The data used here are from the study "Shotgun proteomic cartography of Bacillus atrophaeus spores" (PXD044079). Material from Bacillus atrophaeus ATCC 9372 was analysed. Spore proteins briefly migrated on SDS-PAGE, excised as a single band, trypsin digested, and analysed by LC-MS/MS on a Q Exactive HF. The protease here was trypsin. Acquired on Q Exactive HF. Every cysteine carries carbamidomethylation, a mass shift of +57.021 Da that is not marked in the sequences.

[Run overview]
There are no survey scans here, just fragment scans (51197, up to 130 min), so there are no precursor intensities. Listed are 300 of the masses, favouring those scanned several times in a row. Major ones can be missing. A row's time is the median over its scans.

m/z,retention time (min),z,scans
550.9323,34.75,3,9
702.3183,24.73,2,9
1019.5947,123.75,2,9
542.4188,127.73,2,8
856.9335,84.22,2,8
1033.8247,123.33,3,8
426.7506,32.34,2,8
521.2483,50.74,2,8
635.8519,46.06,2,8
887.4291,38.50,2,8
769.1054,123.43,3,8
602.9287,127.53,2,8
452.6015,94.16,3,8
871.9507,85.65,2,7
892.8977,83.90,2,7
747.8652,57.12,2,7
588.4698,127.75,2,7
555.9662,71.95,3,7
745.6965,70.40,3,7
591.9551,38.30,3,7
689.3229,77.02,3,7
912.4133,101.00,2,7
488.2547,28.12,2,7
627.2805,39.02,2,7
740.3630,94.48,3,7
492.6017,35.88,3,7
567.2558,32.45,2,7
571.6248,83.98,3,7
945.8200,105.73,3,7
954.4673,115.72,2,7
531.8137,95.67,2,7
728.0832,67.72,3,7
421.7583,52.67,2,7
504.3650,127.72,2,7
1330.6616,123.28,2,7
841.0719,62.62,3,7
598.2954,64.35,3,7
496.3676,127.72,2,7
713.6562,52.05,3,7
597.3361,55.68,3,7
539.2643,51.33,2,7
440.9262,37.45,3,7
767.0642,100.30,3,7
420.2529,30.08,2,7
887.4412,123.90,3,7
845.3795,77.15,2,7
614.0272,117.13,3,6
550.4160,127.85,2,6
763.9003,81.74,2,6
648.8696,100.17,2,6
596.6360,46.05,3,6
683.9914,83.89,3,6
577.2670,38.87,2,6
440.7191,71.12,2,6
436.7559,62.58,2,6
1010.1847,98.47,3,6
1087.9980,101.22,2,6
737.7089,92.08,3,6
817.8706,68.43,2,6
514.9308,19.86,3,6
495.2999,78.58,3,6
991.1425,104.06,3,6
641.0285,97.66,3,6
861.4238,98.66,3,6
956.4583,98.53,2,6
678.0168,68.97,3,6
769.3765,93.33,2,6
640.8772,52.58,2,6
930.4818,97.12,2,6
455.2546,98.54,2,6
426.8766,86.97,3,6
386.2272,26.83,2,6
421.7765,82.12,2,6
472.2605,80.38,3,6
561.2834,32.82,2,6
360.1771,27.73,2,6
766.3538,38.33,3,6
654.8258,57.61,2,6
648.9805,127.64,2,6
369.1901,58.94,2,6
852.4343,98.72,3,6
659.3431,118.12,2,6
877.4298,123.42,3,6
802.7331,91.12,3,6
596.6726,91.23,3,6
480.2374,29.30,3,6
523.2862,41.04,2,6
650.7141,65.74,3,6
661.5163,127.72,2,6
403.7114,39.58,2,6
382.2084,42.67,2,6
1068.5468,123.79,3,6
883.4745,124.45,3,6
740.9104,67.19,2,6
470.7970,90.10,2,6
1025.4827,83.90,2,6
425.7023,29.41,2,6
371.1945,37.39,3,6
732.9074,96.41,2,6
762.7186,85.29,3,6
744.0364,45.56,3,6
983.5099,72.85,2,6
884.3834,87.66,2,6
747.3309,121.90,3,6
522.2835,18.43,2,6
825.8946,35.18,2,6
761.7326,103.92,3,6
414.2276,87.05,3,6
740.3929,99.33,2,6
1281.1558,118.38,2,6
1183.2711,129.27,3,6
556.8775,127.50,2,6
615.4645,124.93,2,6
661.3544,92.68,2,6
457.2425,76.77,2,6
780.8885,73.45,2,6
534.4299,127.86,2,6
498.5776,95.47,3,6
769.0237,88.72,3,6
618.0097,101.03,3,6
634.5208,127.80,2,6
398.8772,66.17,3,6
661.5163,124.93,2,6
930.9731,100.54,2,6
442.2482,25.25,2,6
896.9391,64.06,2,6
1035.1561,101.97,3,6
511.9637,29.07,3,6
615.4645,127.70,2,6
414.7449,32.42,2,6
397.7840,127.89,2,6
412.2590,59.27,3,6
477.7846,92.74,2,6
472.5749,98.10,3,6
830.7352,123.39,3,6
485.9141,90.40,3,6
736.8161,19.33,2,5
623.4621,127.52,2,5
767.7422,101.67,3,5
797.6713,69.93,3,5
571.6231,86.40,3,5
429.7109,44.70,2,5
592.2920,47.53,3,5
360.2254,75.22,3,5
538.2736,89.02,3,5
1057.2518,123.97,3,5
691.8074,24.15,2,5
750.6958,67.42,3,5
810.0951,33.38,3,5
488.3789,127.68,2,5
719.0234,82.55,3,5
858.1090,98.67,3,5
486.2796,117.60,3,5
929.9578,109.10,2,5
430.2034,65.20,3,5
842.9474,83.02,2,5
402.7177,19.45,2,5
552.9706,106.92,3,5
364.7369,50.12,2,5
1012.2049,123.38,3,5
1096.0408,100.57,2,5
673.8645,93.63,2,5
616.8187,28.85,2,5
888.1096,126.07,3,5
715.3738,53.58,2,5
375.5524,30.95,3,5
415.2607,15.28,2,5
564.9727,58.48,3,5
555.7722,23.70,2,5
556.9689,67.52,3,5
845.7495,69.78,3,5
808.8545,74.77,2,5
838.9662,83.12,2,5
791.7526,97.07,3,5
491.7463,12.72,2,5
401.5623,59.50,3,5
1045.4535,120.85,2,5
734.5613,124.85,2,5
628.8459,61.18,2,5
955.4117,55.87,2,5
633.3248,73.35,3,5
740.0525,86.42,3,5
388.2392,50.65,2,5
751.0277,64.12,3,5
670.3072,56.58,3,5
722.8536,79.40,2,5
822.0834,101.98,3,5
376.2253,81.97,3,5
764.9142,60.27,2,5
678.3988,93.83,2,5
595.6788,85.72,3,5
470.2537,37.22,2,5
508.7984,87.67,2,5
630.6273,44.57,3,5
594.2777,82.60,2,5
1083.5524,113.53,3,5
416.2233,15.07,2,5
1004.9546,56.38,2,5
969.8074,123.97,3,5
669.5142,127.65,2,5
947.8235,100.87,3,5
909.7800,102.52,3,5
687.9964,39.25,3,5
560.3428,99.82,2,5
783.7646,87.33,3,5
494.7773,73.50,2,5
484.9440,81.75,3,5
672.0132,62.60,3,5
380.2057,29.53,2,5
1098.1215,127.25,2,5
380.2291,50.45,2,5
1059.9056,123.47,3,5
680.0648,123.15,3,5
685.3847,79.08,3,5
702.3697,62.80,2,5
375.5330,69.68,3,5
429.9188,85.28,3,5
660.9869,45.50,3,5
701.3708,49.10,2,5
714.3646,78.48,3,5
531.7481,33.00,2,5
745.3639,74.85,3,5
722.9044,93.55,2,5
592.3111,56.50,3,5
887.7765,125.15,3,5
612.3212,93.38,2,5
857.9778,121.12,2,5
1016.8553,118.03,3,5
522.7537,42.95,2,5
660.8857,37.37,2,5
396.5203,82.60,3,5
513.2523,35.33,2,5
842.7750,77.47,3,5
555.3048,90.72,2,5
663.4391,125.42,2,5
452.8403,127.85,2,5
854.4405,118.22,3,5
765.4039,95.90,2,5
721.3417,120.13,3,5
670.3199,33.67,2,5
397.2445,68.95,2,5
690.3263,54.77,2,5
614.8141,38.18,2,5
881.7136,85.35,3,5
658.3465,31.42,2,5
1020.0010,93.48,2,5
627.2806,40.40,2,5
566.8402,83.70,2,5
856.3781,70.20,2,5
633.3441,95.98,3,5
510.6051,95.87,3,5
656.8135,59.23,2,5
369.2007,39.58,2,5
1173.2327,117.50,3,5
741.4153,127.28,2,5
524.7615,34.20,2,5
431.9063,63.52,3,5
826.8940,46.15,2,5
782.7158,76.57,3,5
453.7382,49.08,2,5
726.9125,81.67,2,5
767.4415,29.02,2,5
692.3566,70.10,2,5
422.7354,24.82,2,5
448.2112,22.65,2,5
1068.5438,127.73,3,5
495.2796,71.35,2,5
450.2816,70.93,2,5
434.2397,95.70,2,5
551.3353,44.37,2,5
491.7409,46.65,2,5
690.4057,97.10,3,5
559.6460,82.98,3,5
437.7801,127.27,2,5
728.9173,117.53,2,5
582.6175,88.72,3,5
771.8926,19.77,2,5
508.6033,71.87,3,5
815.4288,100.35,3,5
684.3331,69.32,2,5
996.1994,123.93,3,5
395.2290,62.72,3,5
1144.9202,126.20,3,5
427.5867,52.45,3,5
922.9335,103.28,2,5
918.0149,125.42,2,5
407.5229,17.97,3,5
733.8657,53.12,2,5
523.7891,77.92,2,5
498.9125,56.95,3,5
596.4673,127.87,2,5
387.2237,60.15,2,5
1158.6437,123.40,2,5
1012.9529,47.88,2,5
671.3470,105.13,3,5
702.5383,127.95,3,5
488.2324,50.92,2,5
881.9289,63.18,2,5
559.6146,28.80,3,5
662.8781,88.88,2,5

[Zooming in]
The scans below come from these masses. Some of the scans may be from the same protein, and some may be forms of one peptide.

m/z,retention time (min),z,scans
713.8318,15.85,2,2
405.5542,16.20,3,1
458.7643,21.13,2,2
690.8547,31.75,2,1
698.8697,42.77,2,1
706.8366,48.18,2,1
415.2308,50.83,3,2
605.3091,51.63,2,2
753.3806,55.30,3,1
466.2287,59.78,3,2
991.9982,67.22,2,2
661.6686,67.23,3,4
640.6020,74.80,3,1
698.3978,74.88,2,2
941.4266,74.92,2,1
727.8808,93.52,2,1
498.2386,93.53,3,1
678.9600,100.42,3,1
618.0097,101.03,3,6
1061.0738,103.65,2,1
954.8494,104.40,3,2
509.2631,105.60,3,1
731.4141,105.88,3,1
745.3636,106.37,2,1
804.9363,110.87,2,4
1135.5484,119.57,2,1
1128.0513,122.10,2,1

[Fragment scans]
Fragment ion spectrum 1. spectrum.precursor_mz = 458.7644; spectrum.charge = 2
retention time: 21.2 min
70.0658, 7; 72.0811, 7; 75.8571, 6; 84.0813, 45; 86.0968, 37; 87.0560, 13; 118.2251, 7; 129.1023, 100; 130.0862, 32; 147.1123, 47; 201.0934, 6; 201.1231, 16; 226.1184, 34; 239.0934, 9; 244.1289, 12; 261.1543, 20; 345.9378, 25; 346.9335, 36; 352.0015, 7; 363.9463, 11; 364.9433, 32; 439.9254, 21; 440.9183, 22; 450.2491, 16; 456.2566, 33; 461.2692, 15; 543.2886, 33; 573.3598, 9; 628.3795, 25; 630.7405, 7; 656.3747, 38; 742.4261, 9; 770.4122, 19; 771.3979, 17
Sequence: RLADSLNK
How sure: secure, 99%
Peak annotations: y1-H2O (129.1023), y1 (147.1123), immonium K-NH3 (84.0813), b6 (656.3747), immonium L/I (86.0968), b4 (456.2566), b5 (543.2886), y1-NH3 (130.0862), a6 (628.3795), y2 (261.1543), b7 (770.4122), parent-NH3++ (450.2491), y4 (461.2692), immonium N (87.0560), y2-NH3 (244.1289)

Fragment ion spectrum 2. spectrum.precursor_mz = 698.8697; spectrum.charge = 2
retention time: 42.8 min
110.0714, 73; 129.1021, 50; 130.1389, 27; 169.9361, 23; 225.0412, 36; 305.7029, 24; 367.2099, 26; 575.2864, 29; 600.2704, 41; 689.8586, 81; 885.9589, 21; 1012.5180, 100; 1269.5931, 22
Sequence: AAARDDIWLHTK
How sure: probable, 90%
Peak annotations: b9 (1012.5180), parent-H2O++ (689.8586), immonium H (110.0714), y1-H2O (129.1021), b6 (600.2704), b10++ (575.2864), y3-H2O (367.2099)

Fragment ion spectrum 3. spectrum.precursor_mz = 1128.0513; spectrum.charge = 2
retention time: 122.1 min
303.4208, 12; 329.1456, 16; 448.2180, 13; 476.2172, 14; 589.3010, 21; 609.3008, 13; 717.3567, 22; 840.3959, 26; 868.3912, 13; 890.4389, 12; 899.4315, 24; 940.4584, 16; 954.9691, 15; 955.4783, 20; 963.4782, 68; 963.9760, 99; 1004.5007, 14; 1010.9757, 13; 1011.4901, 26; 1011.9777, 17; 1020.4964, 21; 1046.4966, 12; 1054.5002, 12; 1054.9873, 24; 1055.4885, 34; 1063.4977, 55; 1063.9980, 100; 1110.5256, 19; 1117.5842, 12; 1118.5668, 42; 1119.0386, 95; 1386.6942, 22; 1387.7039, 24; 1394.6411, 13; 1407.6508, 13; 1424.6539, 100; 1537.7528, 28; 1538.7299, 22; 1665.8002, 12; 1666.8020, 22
Sequence: no peptide assigned

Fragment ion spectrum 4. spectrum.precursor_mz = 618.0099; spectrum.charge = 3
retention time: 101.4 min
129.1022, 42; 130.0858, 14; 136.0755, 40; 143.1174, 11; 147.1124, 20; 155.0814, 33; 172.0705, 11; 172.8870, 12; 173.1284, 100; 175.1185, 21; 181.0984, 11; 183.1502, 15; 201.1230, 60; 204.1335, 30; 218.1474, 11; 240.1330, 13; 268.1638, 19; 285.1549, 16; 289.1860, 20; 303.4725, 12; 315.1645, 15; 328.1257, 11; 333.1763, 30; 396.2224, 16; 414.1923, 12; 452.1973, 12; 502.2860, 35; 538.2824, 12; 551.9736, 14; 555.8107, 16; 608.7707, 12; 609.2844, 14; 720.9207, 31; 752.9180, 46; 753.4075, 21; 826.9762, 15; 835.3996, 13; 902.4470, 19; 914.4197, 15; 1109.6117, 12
Sequence: SIFPGIQGGPLM(ox)HVIAAK
How sure: probable, 90%
Peak annotations: a2 (173.1284), b2 (201.1230), y15++ (752.9180), y1-H2O (129.1022), y15-CH4SO++ (720.9207), y1 (147.1124), y3 (289.1860), int PGI (268.1638), int PGIQ (396.2224), y1-NH3 (130.0858), y11 (1109.6117), y2 (218.1474)

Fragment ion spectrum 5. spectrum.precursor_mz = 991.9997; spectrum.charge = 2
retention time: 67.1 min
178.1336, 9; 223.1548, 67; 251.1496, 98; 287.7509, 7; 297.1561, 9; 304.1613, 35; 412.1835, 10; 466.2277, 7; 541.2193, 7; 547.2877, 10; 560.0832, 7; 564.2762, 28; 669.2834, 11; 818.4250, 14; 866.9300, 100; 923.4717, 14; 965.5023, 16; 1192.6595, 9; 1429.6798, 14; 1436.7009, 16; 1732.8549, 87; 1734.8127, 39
Sequence: HLPAQDEQVFSAIKDER
How sure: probable, 90%
Peak annotations: y15++ (866.9300), b2 (251.1496), y15 (1732.8549), a2 (223.1548), y2 (304.1613), b13 (1436.7009), y8 (965.5023), y16++ (923.4717), y7 (818.4250), int PAQDEQ (669.2834), int PAQD (412.1835), y4 (547.2877), int PAQ (297.1561)

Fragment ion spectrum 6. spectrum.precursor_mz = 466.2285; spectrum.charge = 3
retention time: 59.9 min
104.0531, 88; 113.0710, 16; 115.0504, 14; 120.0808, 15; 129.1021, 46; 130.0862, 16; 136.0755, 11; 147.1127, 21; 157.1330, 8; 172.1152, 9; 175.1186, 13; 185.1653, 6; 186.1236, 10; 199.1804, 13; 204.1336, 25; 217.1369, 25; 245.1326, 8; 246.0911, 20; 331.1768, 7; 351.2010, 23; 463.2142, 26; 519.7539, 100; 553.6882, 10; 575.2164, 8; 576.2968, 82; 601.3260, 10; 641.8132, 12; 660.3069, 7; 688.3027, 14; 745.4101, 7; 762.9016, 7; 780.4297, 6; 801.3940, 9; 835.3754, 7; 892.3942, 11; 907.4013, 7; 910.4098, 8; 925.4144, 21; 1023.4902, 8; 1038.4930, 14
Sequence: GGMILCREEFGK
How sure: secure, 99%
Peak annotations: y8++ (519.7539), immonium M (104.0531), y9++ (576.2968), y1-H2O (129.1021), y7++ (463.2142), int MI-CO (217.1369), y2 (204.1336), y3 (351.2010), y1 (147.1127), y7 (925.4144), b3 (246.0911), y1-NH3 (130.0862), immonium F (120.0808), b2 (115.0504), y8 (1038.4930), y10++ (641.8132), y2-H2O (186.1236), int MI (245.1326), y7-H2O (907.4013)

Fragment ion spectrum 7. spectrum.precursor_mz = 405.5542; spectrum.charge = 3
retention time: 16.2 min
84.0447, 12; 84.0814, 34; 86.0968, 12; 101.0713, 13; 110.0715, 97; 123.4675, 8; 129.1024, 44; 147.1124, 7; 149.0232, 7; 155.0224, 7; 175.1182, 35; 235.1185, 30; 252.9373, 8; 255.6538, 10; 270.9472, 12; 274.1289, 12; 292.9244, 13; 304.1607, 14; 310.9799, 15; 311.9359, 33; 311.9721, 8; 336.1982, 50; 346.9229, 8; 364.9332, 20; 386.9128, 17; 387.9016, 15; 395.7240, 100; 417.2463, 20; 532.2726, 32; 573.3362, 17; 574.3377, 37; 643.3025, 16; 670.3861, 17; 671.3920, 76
Sequence: VKQQAQDLER
How sure: probable, 90%
Peak annotations: y1 (175.1182), immonium K-NH3 (84.0814), y4 (532.2726), y3 (417.2463), y5-NH3 (643.3025), y2 (304.1607), immonium Q (101.0713), immonium L/I (86.0968), immonium E-H2O (84.0447)

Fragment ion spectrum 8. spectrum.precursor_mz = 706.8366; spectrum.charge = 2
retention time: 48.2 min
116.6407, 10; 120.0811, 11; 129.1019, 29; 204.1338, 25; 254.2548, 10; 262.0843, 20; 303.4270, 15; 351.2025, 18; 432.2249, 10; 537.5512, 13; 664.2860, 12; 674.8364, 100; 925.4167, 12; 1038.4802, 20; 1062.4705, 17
Relative to scan 6, this peptide measures about 15.99 Da heavier. Shared peaks include that scan's y2, y3 and y7. Moved by the same mass: that scan's b3 to 262.0843.
Sequence: GGM(ox)ILCREEFGK
How sure: probable, 90%
Peak annotations: parent-CH4SO++ (674.8364), y1-H2O (129.1019), y2 (204.1338), b3 (262.0843), y3 (351.2025), b9 (1062.4705), y7 (925.4167), immonium F (120.0811)

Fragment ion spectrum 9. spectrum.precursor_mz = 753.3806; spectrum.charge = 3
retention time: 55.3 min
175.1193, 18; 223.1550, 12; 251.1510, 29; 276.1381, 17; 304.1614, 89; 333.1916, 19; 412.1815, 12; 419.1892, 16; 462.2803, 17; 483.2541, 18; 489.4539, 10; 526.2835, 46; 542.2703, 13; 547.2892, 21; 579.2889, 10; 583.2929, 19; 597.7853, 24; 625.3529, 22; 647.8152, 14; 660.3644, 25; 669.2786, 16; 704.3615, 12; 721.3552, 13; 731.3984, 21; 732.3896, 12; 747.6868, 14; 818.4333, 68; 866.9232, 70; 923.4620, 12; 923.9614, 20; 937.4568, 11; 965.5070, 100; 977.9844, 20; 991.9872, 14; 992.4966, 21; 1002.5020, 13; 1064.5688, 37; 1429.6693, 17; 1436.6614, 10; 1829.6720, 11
Relative to scan 5, this peptide measures about 275.14 Da heavier. The peaks in common include scan 5's y2, y4, y7, y8, y15++ and y16++. Shifted by that mass: that scan's b2 to 526.2835 (b4 here).
Sequence: M(ox)KHLPAQDEQVFSAIKDER
How sure: secure, 99%
Peak annotations: y8 (965.5070), y2 (304.1614), y15++ (866.9232), y7 (818.4333), b4 (526.2835), y9 (1064.5688), int HL (251.1510), y5 (660.3644), b10++ (597.7853), y6 (731.3984), y4 (547.2892), y17++ 13C (992.4966), y16++ 13C (923.9614), b17++ (977.9844), y1 (175.1193), y8++ (483.2541), b2 (276.1381), b4-CH4SO (462.2803), int PAQDEQ (669.2786), y3 (419.1892), y17++ (991.9872), b9-CH4SO (1002.5020), y16++ (923.4620), int PAQD (412.1815), int HL-CO (223.1550), y18+++ (704.3615), b8 (937.4568)

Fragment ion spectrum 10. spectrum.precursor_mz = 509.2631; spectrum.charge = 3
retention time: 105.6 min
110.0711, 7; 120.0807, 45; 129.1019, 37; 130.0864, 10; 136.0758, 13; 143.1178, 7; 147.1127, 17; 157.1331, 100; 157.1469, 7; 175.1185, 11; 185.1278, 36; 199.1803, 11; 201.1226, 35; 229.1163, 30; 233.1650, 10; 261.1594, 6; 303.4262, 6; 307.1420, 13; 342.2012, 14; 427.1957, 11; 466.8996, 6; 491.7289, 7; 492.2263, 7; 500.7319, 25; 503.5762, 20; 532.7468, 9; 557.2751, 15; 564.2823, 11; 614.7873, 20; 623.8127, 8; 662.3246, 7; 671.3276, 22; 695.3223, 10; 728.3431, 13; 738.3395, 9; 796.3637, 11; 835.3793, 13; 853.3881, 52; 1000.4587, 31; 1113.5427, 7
Sequence: ALLDLFGTMKECK
How sure: secure, 99%
Peak annotations: a2 (157.1331), y7 (853.3881), immonium F (120.0807), y1-H2O (129.1019), b2 (185.1278), int LD-CO (201.1226), y8 (1000.4587), int LD (229.1163), y8++ (500.7319), y11++ (671.3276), y10++ (614.7873), y1 (147.1127), y9++ (557.2751), int LLD (342.2012), y2 (307.1420), y7-H2O (835.3793), y4 (564.2823), y7++ (427.1957), y6 (796.3637), int LF-CO (233.1650), y5 (695.3223), y1-NH3 (130.0864), y8-NH3++ (492.2263), y11-H2O++ (662.3246), y9 (1113.5427), y8-H2O++ (491.7289), int LF (261.1594)

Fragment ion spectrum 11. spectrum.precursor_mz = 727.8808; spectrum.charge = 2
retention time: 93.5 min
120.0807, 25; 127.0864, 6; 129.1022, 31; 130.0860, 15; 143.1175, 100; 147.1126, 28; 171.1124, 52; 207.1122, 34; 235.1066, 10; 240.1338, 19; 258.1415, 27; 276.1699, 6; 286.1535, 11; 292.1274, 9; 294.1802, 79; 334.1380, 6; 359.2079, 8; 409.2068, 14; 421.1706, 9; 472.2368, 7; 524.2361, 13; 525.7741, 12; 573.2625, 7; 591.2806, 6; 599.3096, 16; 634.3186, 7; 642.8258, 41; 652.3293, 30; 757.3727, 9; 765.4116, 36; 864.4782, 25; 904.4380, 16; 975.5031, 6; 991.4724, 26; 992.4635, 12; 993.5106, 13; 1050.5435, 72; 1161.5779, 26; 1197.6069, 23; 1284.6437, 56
Sequence: AVSFGEVLKDDFK
How sure: secure, 99%
Peak annotations: a2 (143.1175), y2 (294.1802), y9 (1050.5435), y11 (1284.6437), b2 (171.1124), y11++ (642.8258), y6 (765.4116), int SF-CO (207.1122), y1-H2O (129.1022), y5 (652.3293), y1 (147.1126), b3 (258.1415), b11 (1161.5779), immonium F (120.0807), y7 (864.4782), y10 (1197.6069), b3-H2O (240.1338), y10++ (599.3096), y1-NH3 (130.0860), y3 (409.2068), y4 (524.2361), y9++ (525.7741), int SF (235.1066), int SFGE (421.1706), int SFG (292.1274), int LKDD (472.2368), y5-H2O (634.3186), b6-H2O (573.2625), y8-H2O (975.5031), y2-H2O (276.1699), int FGE (334.1380), b6 (591.2806)

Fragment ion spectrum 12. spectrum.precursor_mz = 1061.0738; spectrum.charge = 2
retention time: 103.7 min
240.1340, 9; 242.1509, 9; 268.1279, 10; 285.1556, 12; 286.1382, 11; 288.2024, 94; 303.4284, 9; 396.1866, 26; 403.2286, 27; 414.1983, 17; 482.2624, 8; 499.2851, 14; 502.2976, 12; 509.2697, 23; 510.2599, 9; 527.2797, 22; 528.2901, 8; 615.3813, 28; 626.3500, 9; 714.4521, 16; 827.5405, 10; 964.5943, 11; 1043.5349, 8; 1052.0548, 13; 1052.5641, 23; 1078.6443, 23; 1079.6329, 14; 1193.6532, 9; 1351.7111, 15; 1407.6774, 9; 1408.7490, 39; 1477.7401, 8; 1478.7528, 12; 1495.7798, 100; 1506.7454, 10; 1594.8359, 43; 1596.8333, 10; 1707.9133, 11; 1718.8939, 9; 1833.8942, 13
Sequence: EGVQLVSGGTDNHLVLVDLR
How sure: secure, 99%
Peak annotations: y14 (1495.7798), y2 (288.2024), y15 (1594.8359), y13 (1408.7490), y5 (615.3813), y3 (403.2286), b4-H2O (396.1866), y9 (1078.6443), parent-NH3++ (1052.5641), b5-H2O (509.2697), b5 (527.2797), b4 (414.1983), y6 (714.4521), y12 (1351.7111), a5 (499.2851), parent-H2O++ (1052.0548), y14-NH3 (1478.7528), int GVQ (285.1556), y4 (502.2976), b3 (286.1382), y8 (964.5943), y16 (1707.9133), b3-H2O (268.1279), y7 (827.5405), b15 (1506.7454), b14 (1407.6774), b6 (626.3500), y10 (1193.6532), int QL (242.1509), b17 (1718.8939), b5-NH3 (510.2599)

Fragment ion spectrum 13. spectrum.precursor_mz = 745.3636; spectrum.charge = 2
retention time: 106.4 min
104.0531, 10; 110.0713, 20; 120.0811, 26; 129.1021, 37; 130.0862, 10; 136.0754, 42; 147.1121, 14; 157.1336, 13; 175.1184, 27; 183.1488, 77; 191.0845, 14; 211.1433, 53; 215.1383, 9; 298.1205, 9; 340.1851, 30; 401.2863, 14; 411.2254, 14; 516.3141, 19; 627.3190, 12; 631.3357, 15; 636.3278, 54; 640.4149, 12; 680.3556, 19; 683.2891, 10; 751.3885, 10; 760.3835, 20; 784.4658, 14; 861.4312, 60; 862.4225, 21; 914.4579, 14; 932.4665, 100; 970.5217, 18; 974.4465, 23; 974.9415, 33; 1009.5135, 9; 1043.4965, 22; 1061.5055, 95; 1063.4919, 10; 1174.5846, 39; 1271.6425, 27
Sequence: MSPLEATEDDILR
How sure: secure, 99%
Peak annotations: y8 (932.4665), y9 (1061.5055), int PL-CO (183.1488), y7 (861.4312), y11++ (636.3278), int PL (211.1433), y10 (1174.5846), int PLE (340.1851), y11 (1271.6425), y1 (175.1184), y9-H2O (1043.4965), y6 (760.3835), y4 (516.3141), y5 (631.3357), int PLEA (411.2254), y8-H2O (914.4579), a2 (191.0845), y3 (401.2863), y11-H2O++ (627.3190), immonium M (104.0531), b3-H2O (298.1205)

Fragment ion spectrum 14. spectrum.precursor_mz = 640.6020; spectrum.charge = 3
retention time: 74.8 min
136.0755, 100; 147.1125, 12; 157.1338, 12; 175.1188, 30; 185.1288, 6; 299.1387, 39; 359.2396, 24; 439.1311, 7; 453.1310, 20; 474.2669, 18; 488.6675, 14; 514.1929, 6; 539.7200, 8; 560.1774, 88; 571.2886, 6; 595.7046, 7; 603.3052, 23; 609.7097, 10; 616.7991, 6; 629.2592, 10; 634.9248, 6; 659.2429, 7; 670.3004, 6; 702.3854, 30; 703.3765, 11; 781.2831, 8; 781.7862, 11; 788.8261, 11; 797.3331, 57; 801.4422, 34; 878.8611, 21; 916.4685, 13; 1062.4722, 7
Sequence: YYGGCEHVDVVEDIAR and a calcium ion in place of two protons (+37.947 Da), position not fixed by the fragments
How sure: probable, 90%
Peak annotations: immonium Y (136.0755), b9++ (560.1774), y14++ (797.3331), a2 (299.1387), y7 (801.4422), y6 (702.3854), y1 (175.1188), y3 (359.2396), y5 (603.3052), y15++ (878.8611), b7++ (453.1310), y4 (474.2669), y8 (916.4685), int IA-CO (157.1338), b13++ 13C (781.7862), y14-NH3++ (788.8261), b10++ (609.7097), b13++ (781.2831), b11++ (659.2429), parent-NH3+++ (634.9248), int IA (185.1288)

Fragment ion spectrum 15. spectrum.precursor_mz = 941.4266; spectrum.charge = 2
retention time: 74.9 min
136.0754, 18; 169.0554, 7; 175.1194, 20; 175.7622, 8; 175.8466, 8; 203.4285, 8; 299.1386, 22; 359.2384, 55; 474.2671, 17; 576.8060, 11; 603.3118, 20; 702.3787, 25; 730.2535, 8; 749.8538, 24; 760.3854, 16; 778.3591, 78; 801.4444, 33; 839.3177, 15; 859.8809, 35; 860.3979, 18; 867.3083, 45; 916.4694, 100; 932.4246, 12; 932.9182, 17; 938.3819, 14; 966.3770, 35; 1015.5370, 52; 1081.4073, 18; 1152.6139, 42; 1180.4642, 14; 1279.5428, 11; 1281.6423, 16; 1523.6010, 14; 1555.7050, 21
Compared with scan 14, the neutral mass is about 37.95 Da lighter. The peaks in common include scan 14's y1, y3, y4, y5, y6, y7 and y8. Shifted by that mass, divided by the ion's charge: scan 14's y14++ to 778.3591, y15++ to 859.8809.
Sequence: YYGGCEHVDVVEDIAR
How sure: secure, 99%
Peak annotations: y8 (916.4694), y14++ (778.3591), y3 (359.2384), y9 (1015.5370), b7 (867.3083), y10 (1152.6139), y15++ (859.8809), b8 (966.3770), y7 (801.4444), y6 (702.3787), y13++ (749.8538), a2 (299.1386), y14 (1555.7050), y5 (603.3118), y1 (175.1194), b9 (1081.4073), immonium Y (136.0754), y4 (474.2671), parent-NH3++ (932.9182), y11 (1281.6423), a7 (839.3177), a8 (938.3819), b13 (1523.6010), b10 (1180.4642), parent-H2O++ (932.4246), b11 (1279.5428), y10++ (576.8060), b6 (730.2535)

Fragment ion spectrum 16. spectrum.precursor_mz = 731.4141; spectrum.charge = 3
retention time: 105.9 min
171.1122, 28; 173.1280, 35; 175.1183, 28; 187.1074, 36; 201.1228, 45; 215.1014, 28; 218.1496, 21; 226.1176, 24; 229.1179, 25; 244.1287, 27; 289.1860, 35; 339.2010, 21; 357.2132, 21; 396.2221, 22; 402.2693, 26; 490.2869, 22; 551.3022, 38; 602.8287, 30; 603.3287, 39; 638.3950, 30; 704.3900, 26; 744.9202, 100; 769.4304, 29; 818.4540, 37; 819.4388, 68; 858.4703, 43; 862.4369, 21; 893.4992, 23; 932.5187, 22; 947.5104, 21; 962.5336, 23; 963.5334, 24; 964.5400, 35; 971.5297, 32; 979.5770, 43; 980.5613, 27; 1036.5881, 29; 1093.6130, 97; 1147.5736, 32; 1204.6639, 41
Sequence: IDKSIFPGIQGGPLMHVIAAK
How sure: secure, 99%
Peak annotations: y15++ (744.9202), y11 (1093.6130), a2 (201.1228), y9 (979.5770), b8 (858.4703), y12-NH3++ 13C (603.3287), y16++ (818.4540), y3 (289.1860), y6 (638.3950), y12-NH3++ (602.8287), y10 (1036.5881), y7 (769.4304), int GI (171.1122), int DK (244.1287), b6 (704.3900), y4 (402.2693), b2 (229.1179), y9-NH3 13C (963.5334), y9-NH3 (962.5336), int PGIQ (396.2221), y9++ (490.2869), b3 (357.2132), y2 (218.1496), b3-H2O (339.2010)

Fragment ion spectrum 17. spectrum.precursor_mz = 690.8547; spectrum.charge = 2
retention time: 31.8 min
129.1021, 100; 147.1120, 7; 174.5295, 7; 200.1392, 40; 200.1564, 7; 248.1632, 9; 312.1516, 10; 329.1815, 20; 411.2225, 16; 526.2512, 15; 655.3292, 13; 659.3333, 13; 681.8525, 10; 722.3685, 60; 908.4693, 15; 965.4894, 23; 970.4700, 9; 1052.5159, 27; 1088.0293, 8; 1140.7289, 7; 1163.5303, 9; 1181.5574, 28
Sequence: AKESGSVPVDYTK
How sure: secure, 99%
Peak annotations: y1-H2O (129.1021), y6 (722.3685), b2 (200.1392), y11 (1181.5574), y10 (1052.5159), y9 (965.4894), b3 (329.1815), y3 (411.2225), y8 (908.4693), y4 (526.2512), y12++ (655.3292), b7 (659.3333), b3-NH3 (312.1516), parent-H2O++ (681.8525), b10 (970.4700), y2 (248.1632), y1 (147.1120)

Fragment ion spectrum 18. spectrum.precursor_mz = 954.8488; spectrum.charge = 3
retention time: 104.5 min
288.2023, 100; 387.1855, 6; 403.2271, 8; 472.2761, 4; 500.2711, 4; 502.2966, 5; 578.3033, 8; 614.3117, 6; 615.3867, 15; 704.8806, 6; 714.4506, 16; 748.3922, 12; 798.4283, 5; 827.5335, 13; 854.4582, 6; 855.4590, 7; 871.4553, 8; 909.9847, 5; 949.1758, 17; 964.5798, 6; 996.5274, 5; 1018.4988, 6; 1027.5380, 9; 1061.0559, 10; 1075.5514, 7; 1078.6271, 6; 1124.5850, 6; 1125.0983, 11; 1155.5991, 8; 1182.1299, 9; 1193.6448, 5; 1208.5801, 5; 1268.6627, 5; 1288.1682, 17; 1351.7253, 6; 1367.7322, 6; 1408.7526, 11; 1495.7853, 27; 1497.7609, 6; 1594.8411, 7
Relative to scan 12, the neutral mass is about 741.39 Da heavier. The peaks in common include that scan's y7, y8, y9, y10, y12, y13, y14 and y15. Shifted by that mass: that scan's b3 to 1027.5380 (b10 here), b4 to 1155.5991 (b11 here), b5 to 1268.6627 (b12 here), b6 to 1367.7322 (b13 here).
Sequence: LADSLNKEGVQLVSGGTDNHLVLVDLR
How sure: secure, 99%
Peak annotations: y2 (288.2023), y14 (1495.7853), b25++ (1288.1682), parent-NH3+++ (949.1758), y6 (714.4506), y5 (615.3867), y7 (827.5335), y14++ (748.3922), y13 (1408.7526), y21++ (1125.0983), y20++ (1061.0559), b10 (1027.5380), y22++ (1182.1299), y3 (403.2271), b11 (1155.5991), b11++ (578.3033), b8 (871.4553), y15 (1594.8411), y12 (1351.7253), y16++ (854.4582), b22++ (1124.5850), y13++ (704.8806), b6 (614.3117), b4 (387.1855), b20++ (1018.4988), b13 (1367.7322), y8 (964.5798), y9 (1078.6271), y4 (502.2966), y19++ (996.5274), y10 (1193.6448), y17-NH3++ (909.9847), b12 (1268.6627), a5 (472.2761), b5 (500.2711)

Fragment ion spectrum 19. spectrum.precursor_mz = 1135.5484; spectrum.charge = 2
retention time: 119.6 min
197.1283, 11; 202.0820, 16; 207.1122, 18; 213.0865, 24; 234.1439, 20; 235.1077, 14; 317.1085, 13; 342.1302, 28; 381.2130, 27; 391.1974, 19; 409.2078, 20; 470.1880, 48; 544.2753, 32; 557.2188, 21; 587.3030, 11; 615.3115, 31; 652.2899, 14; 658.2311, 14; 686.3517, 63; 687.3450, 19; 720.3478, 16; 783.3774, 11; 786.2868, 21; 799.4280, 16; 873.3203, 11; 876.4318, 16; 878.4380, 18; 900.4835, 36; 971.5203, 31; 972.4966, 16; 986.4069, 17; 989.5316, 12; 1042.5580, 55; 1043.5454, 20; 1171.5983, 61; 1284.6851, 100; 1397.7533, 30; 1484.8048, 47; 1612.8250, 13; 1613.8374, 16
Sequence: NSDPDEQSILEAATIAAYFSK
How sure: secure, 99%
Peak annotations: y12 (1284.6851), y6 (686.3517), y11 (1171.5983), y10 (1042.5580), int PDEQ (470.1880), y14 (1484.8048), y8 (900.4835), y4 (544.2753), y9 (971.5203), y5 (615.3115), y13 (1397.7533), int PDE (342.1302), y3 (381.2130), int DP (213.0865), int PDEQS (557.2188), b7 (786.2868), y2 (234.1439), int AY-CO (207.1122), b9 (986.4069), b2 (202.0820), y7 (799.4280), b6 (658.2311), int AY (235.1077), b3 (317.1085), b8 (873.3203)

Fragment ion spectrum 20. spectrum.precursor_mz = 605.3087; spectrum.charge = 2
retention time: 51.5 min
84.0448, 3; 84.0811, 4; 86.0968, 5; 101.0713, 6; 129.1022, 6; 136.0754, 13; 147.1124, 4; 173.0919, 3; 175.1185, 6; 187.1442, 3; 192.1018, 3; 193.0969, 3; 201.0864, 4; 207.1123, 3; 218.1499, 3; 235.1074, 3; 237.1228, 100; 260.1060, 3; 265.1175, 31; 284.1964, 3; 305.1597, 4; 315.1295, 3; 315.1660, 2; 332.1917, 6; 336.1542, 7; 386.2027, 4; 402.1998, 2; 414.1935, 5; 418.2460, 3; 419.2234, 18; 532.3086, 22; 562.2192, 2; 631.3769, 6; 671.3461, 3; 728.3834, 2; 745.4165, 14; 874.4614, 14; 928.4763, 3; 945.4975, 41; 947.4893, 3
Sequence: TYAENVISNAK
How sure: secure, 99%
Peak annotations: a2 (237.1228), y9 (945.4975), b2 (265.1175), y5 (532.3086), y4 (419.2234), y7 (745.4165), y8 (874.4614), immonium Y (136.0754), b3 (336.1542), y1-H2O (129.1022), y6 (631.3769), y3 (332.1917), immonium L/I (86.0968), int ISNA (386.2027), immonium K-NH3 (84.0811), int AE (201.0864), y1 (147.1124), int AEN (315.1295), immonium E-H2O (84.0448), int YA-CO (207.1123), y2 (218.1499), int YA (235.1074), int AE-CO (173.0919), y9-NH3 (928.4763), y3-NH3 (315.1660), y4-NH3 (402.1998)

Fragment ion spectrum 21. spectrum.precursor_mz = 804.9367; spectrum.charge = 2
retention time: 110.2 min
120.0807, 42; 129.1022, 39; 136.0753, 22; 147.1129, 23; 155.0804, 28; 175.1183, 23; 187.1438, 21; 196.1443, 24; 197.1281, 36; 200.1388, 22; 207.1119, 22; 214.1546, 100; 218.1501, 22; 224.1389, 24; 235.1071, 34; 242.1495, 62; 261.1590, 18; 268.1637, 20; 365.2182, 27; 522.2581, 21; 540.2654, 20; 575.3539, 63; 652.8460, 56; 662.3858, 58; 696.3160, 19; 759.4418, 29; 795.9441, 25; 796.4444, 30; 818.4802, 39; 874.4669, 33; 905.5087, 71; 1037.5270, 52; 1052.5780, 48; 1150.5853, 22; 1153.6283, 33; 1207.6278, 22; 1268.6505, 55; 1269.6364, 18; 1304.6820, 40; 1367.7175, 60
Sequence: QIVDTFSGVSPLFAK
How sure: secure, 99%
Peak annotations: a2 (214.1546), y9 (905.5087), y5 (575.3539), b2 (242.1495), y13 (1367.7175), y6 (662.3858), y12 (1268.6505), y10 (1052.5780), immonium F (120.0807), y1-H2O (129.1022), y8 (818.4802), int FS (235.1071), y11 (1153.6283), y3 (365.2182), b2-H2O (224.1389), y1 (147.1129), y2-H2O (200.1388), y2 (218.1501), int FS-CO (207.1119), b5-NH3 (540.2654), int LF (261.1590)

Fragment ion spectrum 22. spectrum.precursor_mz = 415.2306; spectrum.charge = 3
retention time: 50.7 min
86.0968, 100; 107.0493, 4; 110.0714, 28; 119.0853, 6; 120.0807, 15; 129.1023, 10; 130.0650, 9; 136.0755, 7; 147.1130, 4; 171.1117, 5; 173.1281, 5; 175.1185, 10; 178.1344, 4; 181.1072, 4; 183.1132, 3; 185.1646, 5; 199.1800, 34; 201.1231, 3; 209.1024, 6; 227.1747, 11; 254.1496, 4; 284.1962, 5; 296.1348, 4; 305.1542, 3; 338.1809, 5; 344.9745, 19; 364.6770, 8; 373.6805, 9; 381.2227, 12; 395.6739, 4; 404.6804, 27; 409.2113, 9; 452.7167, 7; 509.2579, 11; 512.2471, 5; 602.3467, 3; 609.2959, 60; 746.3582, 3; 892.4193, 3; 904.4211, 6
Sequence: LLLSAHPSYSR
How sure: secure, 99%
Peak annotations: immonium L/I (86.0968), y5 (609.2959), a2 (199.1800), immonium H (110.0714), b2 (227.1747), y9++ (509.2579), y1 (175.1185), y6++ (373.6805), y6-H2O++ (364.6770), y8++ (452.7167), immonium Y (136.0755), int AH (209.1024), y8 (904.4211), y4 (512.2471), int LS-CO (173.1281), int AH-CO (181.1072), int SAH (296.1348), int LS (201.1231), y6 (746.3582), y5++ (305.1542), int LS-H2O (183.1132)

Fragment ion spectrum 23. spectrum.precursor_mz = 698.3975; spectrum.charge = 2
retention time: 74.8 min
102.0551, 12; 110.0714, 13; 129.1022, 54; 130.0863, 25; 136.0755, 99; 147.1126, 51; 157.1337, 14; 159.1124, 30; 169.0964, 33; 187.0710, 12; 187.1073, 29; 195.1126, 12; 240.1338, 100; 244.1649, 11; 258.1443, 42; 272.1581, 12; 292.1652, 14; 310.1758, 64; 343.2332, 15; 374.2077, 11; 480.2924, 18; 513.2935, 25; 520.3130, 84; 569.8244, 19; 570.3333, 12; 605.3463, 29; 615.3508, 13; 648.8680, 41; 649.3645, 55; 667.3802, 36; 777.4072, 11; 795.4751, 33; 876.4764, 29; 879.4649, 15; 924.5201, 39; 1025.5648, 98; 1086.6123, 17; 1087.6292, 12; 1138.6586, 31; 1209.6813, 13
Sequence: VSALTEKFPLYK
How sure: secure, 99%
Peak annotations: b3-H2O (240.1338), immonium Y (136.0755), y8 (1025.5648), y4 (520.3130), y2 (310.1758), y11++ 13C (649.3645), y1-H2O (129.1022), y1 (147.1126), b3 (258.1443), y11++ (648.8680), y7 (924.5201), y5 (667.3802), y6 (795.4751), b2-H2O (169.0964), y9 (1138.6586), a2 (159.1124), y10++ (605.3463), b8 (876.4764), b2 (187.1073), y1-NH3 (130.0863), y9++ (569.8244), b10 (1086.6123), y2-H2O (292.1652), y10 (1209.6813), immonium E (102.0551), int SAL (272.1581), int PLY (374.2077)

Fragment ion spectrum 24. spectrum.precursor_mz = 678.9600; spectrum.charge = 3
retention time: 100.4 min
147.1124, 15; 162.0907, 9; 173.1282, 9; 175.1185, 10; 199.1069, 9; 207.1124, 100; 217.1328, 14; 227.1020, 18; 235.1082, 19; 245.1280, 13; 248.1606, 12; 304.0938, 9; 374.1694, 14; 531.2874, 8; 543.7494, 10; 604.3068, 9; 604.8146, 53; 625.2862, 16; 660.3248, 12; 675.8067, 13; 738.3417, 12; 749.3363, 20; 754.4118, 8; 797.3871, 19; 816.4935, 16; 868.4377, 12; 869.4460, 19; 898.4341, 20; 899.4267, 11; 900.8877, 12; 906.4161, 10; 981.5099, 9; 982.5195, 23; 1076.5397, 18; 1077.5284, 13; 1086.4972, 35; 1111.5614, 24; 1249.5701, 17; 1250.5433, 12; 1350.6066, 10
Sequence: SFDGMFTYGMTHELNER
How sure: secure, 99%
Peak annotations: a2 (207.1124), y9 (1086.4972), y7 (898.4341), y12++ (749.3363), y6 (797.3871), b2 (235.1082), y10 (1249.5701), y10++ (625.2862), y11++ (675.8067), y15++ (900.8877), y5 (660.3248), y11 (1350.6066), y1 (175.1185), y9++ (543.7494), int DGM (304.0938), y4 (531.2874)

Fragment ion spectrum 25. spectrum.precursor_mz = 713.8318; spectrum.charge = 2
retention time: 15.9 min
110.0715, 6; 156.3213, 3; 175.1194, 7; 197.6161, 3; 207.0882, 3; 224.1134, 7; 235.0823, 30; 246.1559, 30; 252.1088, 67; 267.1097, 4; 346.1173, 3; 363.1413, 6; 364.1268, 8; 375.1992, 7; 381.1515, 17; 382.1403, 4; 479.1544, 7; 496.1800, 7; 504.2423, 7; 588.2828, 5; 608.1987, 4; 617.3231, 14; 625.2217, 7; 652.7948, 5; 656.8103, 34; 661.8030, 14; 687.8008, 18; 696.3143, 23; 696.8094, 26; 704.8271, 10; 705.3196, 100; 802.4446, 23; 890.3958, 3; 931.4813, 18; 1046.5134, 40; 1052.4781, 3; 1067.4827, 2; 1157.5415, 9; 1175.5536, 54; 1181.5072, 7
Sequence: NHEDEGKLEEAR
How sure: secure, 99%
Peak annotations: parent-NH3++ (705.3196), b2 (252.1088), y10 (1175.5536), y9 (1046.5134), y11++ (656.8103), y2 (246.1559), b2-NH3 (235.0823), y7 (802.4446), y8 (931.4813), b3 (381.1515), y5 (617.3231), parent-H2O++ (704.8271), y10-H2O (1157.5415), b3-NH3 (364.1268), y3 (375.1992), b10 (1181.5072), y4 (504.2423), y1 (175.1194), b5 (625.2217), a2 (224.1134), b4 (496.1800), b4-NH3 (479.1544), immonium H (110.0715), b3-H2O (363.1413), y10++ (588.2828), int HE (267.1097), b5-NH3 (608.1987)

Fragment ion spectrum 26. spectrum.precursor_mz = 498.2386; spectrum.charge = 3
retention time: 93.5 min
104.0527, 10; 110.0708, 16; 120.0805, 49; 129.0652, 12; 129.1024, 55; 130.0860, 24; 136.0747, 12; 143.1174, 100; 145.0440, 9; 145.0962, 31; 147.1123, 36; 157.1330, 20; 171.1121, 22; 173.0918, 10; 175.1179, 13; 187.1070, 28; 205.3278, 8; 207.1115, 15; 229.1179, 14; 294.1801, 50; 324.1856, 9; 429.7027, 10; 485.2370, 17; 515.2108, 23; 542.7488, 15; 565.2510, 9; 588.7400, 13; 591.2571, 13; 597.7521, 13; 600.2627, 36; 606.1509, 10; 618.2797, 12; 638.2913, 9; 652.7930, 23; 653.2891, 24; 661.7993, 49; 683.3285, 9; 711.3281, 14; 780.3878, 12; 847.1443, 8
Relative to scan 11, this peptide measures about 37.95 Da heavier. The peaks in common include scan 11's b2, y1 and y2. Moved by the same mass, divided by the ion's charge: scan 11's y10++ to 618.2797, y11++ to 661.7993.
Sequence: AVSFGEVLKDDFK with a calcium ion in place of two protons (+37.947 Da) (unlocalised)
How sure: probable, 90%
Peak annotations: a2 (143.1174), y1-H2O (129.1024), y2 (294.1801), immonium F (120.0805), y11++ (661.7993), b11++ (600.2627), y1 (147.1123), int VS (187.1070), y1-NH3 (130.0860), y11-NH3++ (653.2891), y11-H2O++ (652.7930), b2 (171.1121), b9++ (485.2370), b10++ (542.7488), y12++ (711.3281), b11-H2O++ (591.2571), y10++ (618.2797)

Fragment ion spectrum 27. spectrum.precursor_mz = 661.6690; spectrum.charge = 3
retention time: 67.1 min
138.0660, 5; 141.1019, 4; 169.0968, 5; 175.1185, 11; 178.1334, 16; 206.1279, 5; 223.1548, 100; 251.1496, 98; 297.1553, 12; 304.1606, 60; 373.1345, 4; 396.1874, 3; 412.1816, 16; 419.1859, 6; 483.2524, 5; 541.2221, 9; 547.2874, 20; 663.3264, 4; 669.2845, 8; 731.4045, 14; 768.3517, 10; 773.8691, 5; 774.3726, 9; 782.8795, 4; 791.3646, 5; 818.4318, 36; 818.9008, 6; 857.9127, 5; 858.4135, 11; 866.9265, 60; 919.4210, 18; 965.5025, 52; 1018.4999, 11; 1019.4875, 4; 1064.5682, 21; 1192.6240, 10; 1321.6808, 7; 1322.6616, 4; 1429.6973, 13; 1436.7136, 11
The same neutral mass as scan 5, in a different charge state and at about the same time. Shared peaks include scan 5's b2, b13, y2, y4, y7, y8 and y15++.
Sequence: HLPAQDEQVFSAIKDER
How sure: secure, 99%
Peak annotations: a2 (223.1548), b2 (251.1496), y15++ (866.9265), y2 (304.1606), y8 (965.5025), y7 (818.4318), y9 (1064.5682), y4 (547.2874), b8 (919.4210), int PAQD (412.1816), y6 (731.4045), int PAQ (297.1553), b9 (1018.4999), y15-NH3++ (858.4135), b13 (1436.7136), y1 (175.1185), y10 (1192.6240), y13-NH3++ (774.3726), int PAQDE (541.2221), int PAQDEQ (669.2845), y11 (1321.6808), y3 (419.1859), b7 (791.3646), y13-H2O++ (773.8691), int PA (169.0968), y15-H2O++ (857.9127), y8++ (483.2524), int QDE (373.1345), y13++ (782.8795), int PA-CO (141.1019), b7++ (396.1874)

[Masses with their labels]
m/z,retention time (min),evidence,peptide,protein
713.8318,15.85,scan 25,NHEDEGKLEEAR,glyA
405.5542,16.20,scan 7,VKQQAQDLER,rqcH
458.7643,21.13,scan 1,RLADSLNK,glyA
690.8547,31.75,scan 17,AKESGSVPVDYTK,rqcH
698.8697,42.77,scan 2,AAARDDIWLHTK,rqcH
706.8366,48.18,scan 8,GGM(ox)ILCREEFGK,glyA
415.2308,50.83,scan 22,LLLSAHPSYSR,rqcH
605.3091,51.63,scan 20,TYAENVISNAK,glyA
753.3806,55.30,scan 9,M(ox)KHLPAQDEQVFSAIKDER,glyA
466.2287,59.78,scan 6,GGMILCREEFGK,glyA
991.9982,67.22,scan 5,HLPAQDEQVFSAIKDER,glyA
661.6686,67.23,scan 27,HLPAQDEQVFSAIKDER,glyA
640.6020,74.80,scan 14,YYGGCEHVDVVEDIAR with a calcium ion in place of two protons (+37.947 Da) (unlocalised),glyA
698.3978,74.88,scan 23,VSALTEKFPLYK,glyA
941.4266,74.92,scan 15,YYGGCEHVDVVEDIAR,glyA
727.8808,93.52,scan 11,AVSFGEVLKDDFK,glyA
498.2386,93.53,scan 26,AVSFGEVLKDDFK + a calcium ion in place of two protons (+37.947 Da) (site open),glyA
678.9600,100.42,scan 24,SFDGMFTYGMTHELNER,rqcH
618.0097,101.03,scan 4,SIFPGIQGGPLM(ox)HVIAAK,glyA
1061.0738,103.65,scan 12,EGVQLVSGGTDNHLVLVDLR,glyA
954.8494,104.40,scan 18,LADSLNKEGVQLVSGGTDNHLVLVDLR,glyA
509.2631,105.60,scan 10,ALLDLFGTMKECK,rqcH
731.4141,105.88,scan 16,IDKSIFPGIQGGPLMHVIAAK,glyA
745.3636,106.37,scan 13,MSPLEATEDDILR,rqcH
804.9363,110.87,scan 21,QIVDTFSGVSPLFAK,rqcH
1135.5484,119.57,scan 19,NSDPDEQSILEAATIAAYFSK,rqcH
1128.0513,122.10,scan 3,unknown,-

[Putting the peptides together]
- Scans 1, 4, 5, 6, 8, 9, 11, 12, 14, 15, 16, 18, 20, 23, 25, 26 and 27: 13 peptides of Serine hydroxymethyltransferase (glyA, A0ABM5M243). These scans cover residues 1-19, 60-75, 233-244, 246-318, 386-397 and 400-411 of its 415 residues.
- Scans 2, 7, 10, 13, 17, 19, 21, 22 and 24: 9 peptides of Rqc2 homolog RqcH (rqcH, A0ABN3Z9R2). These scans cover residues 2-18, 48-58, 171-183, 195-209, 226-238, 287-296, 477-488 and 499-532 of its 570 residues.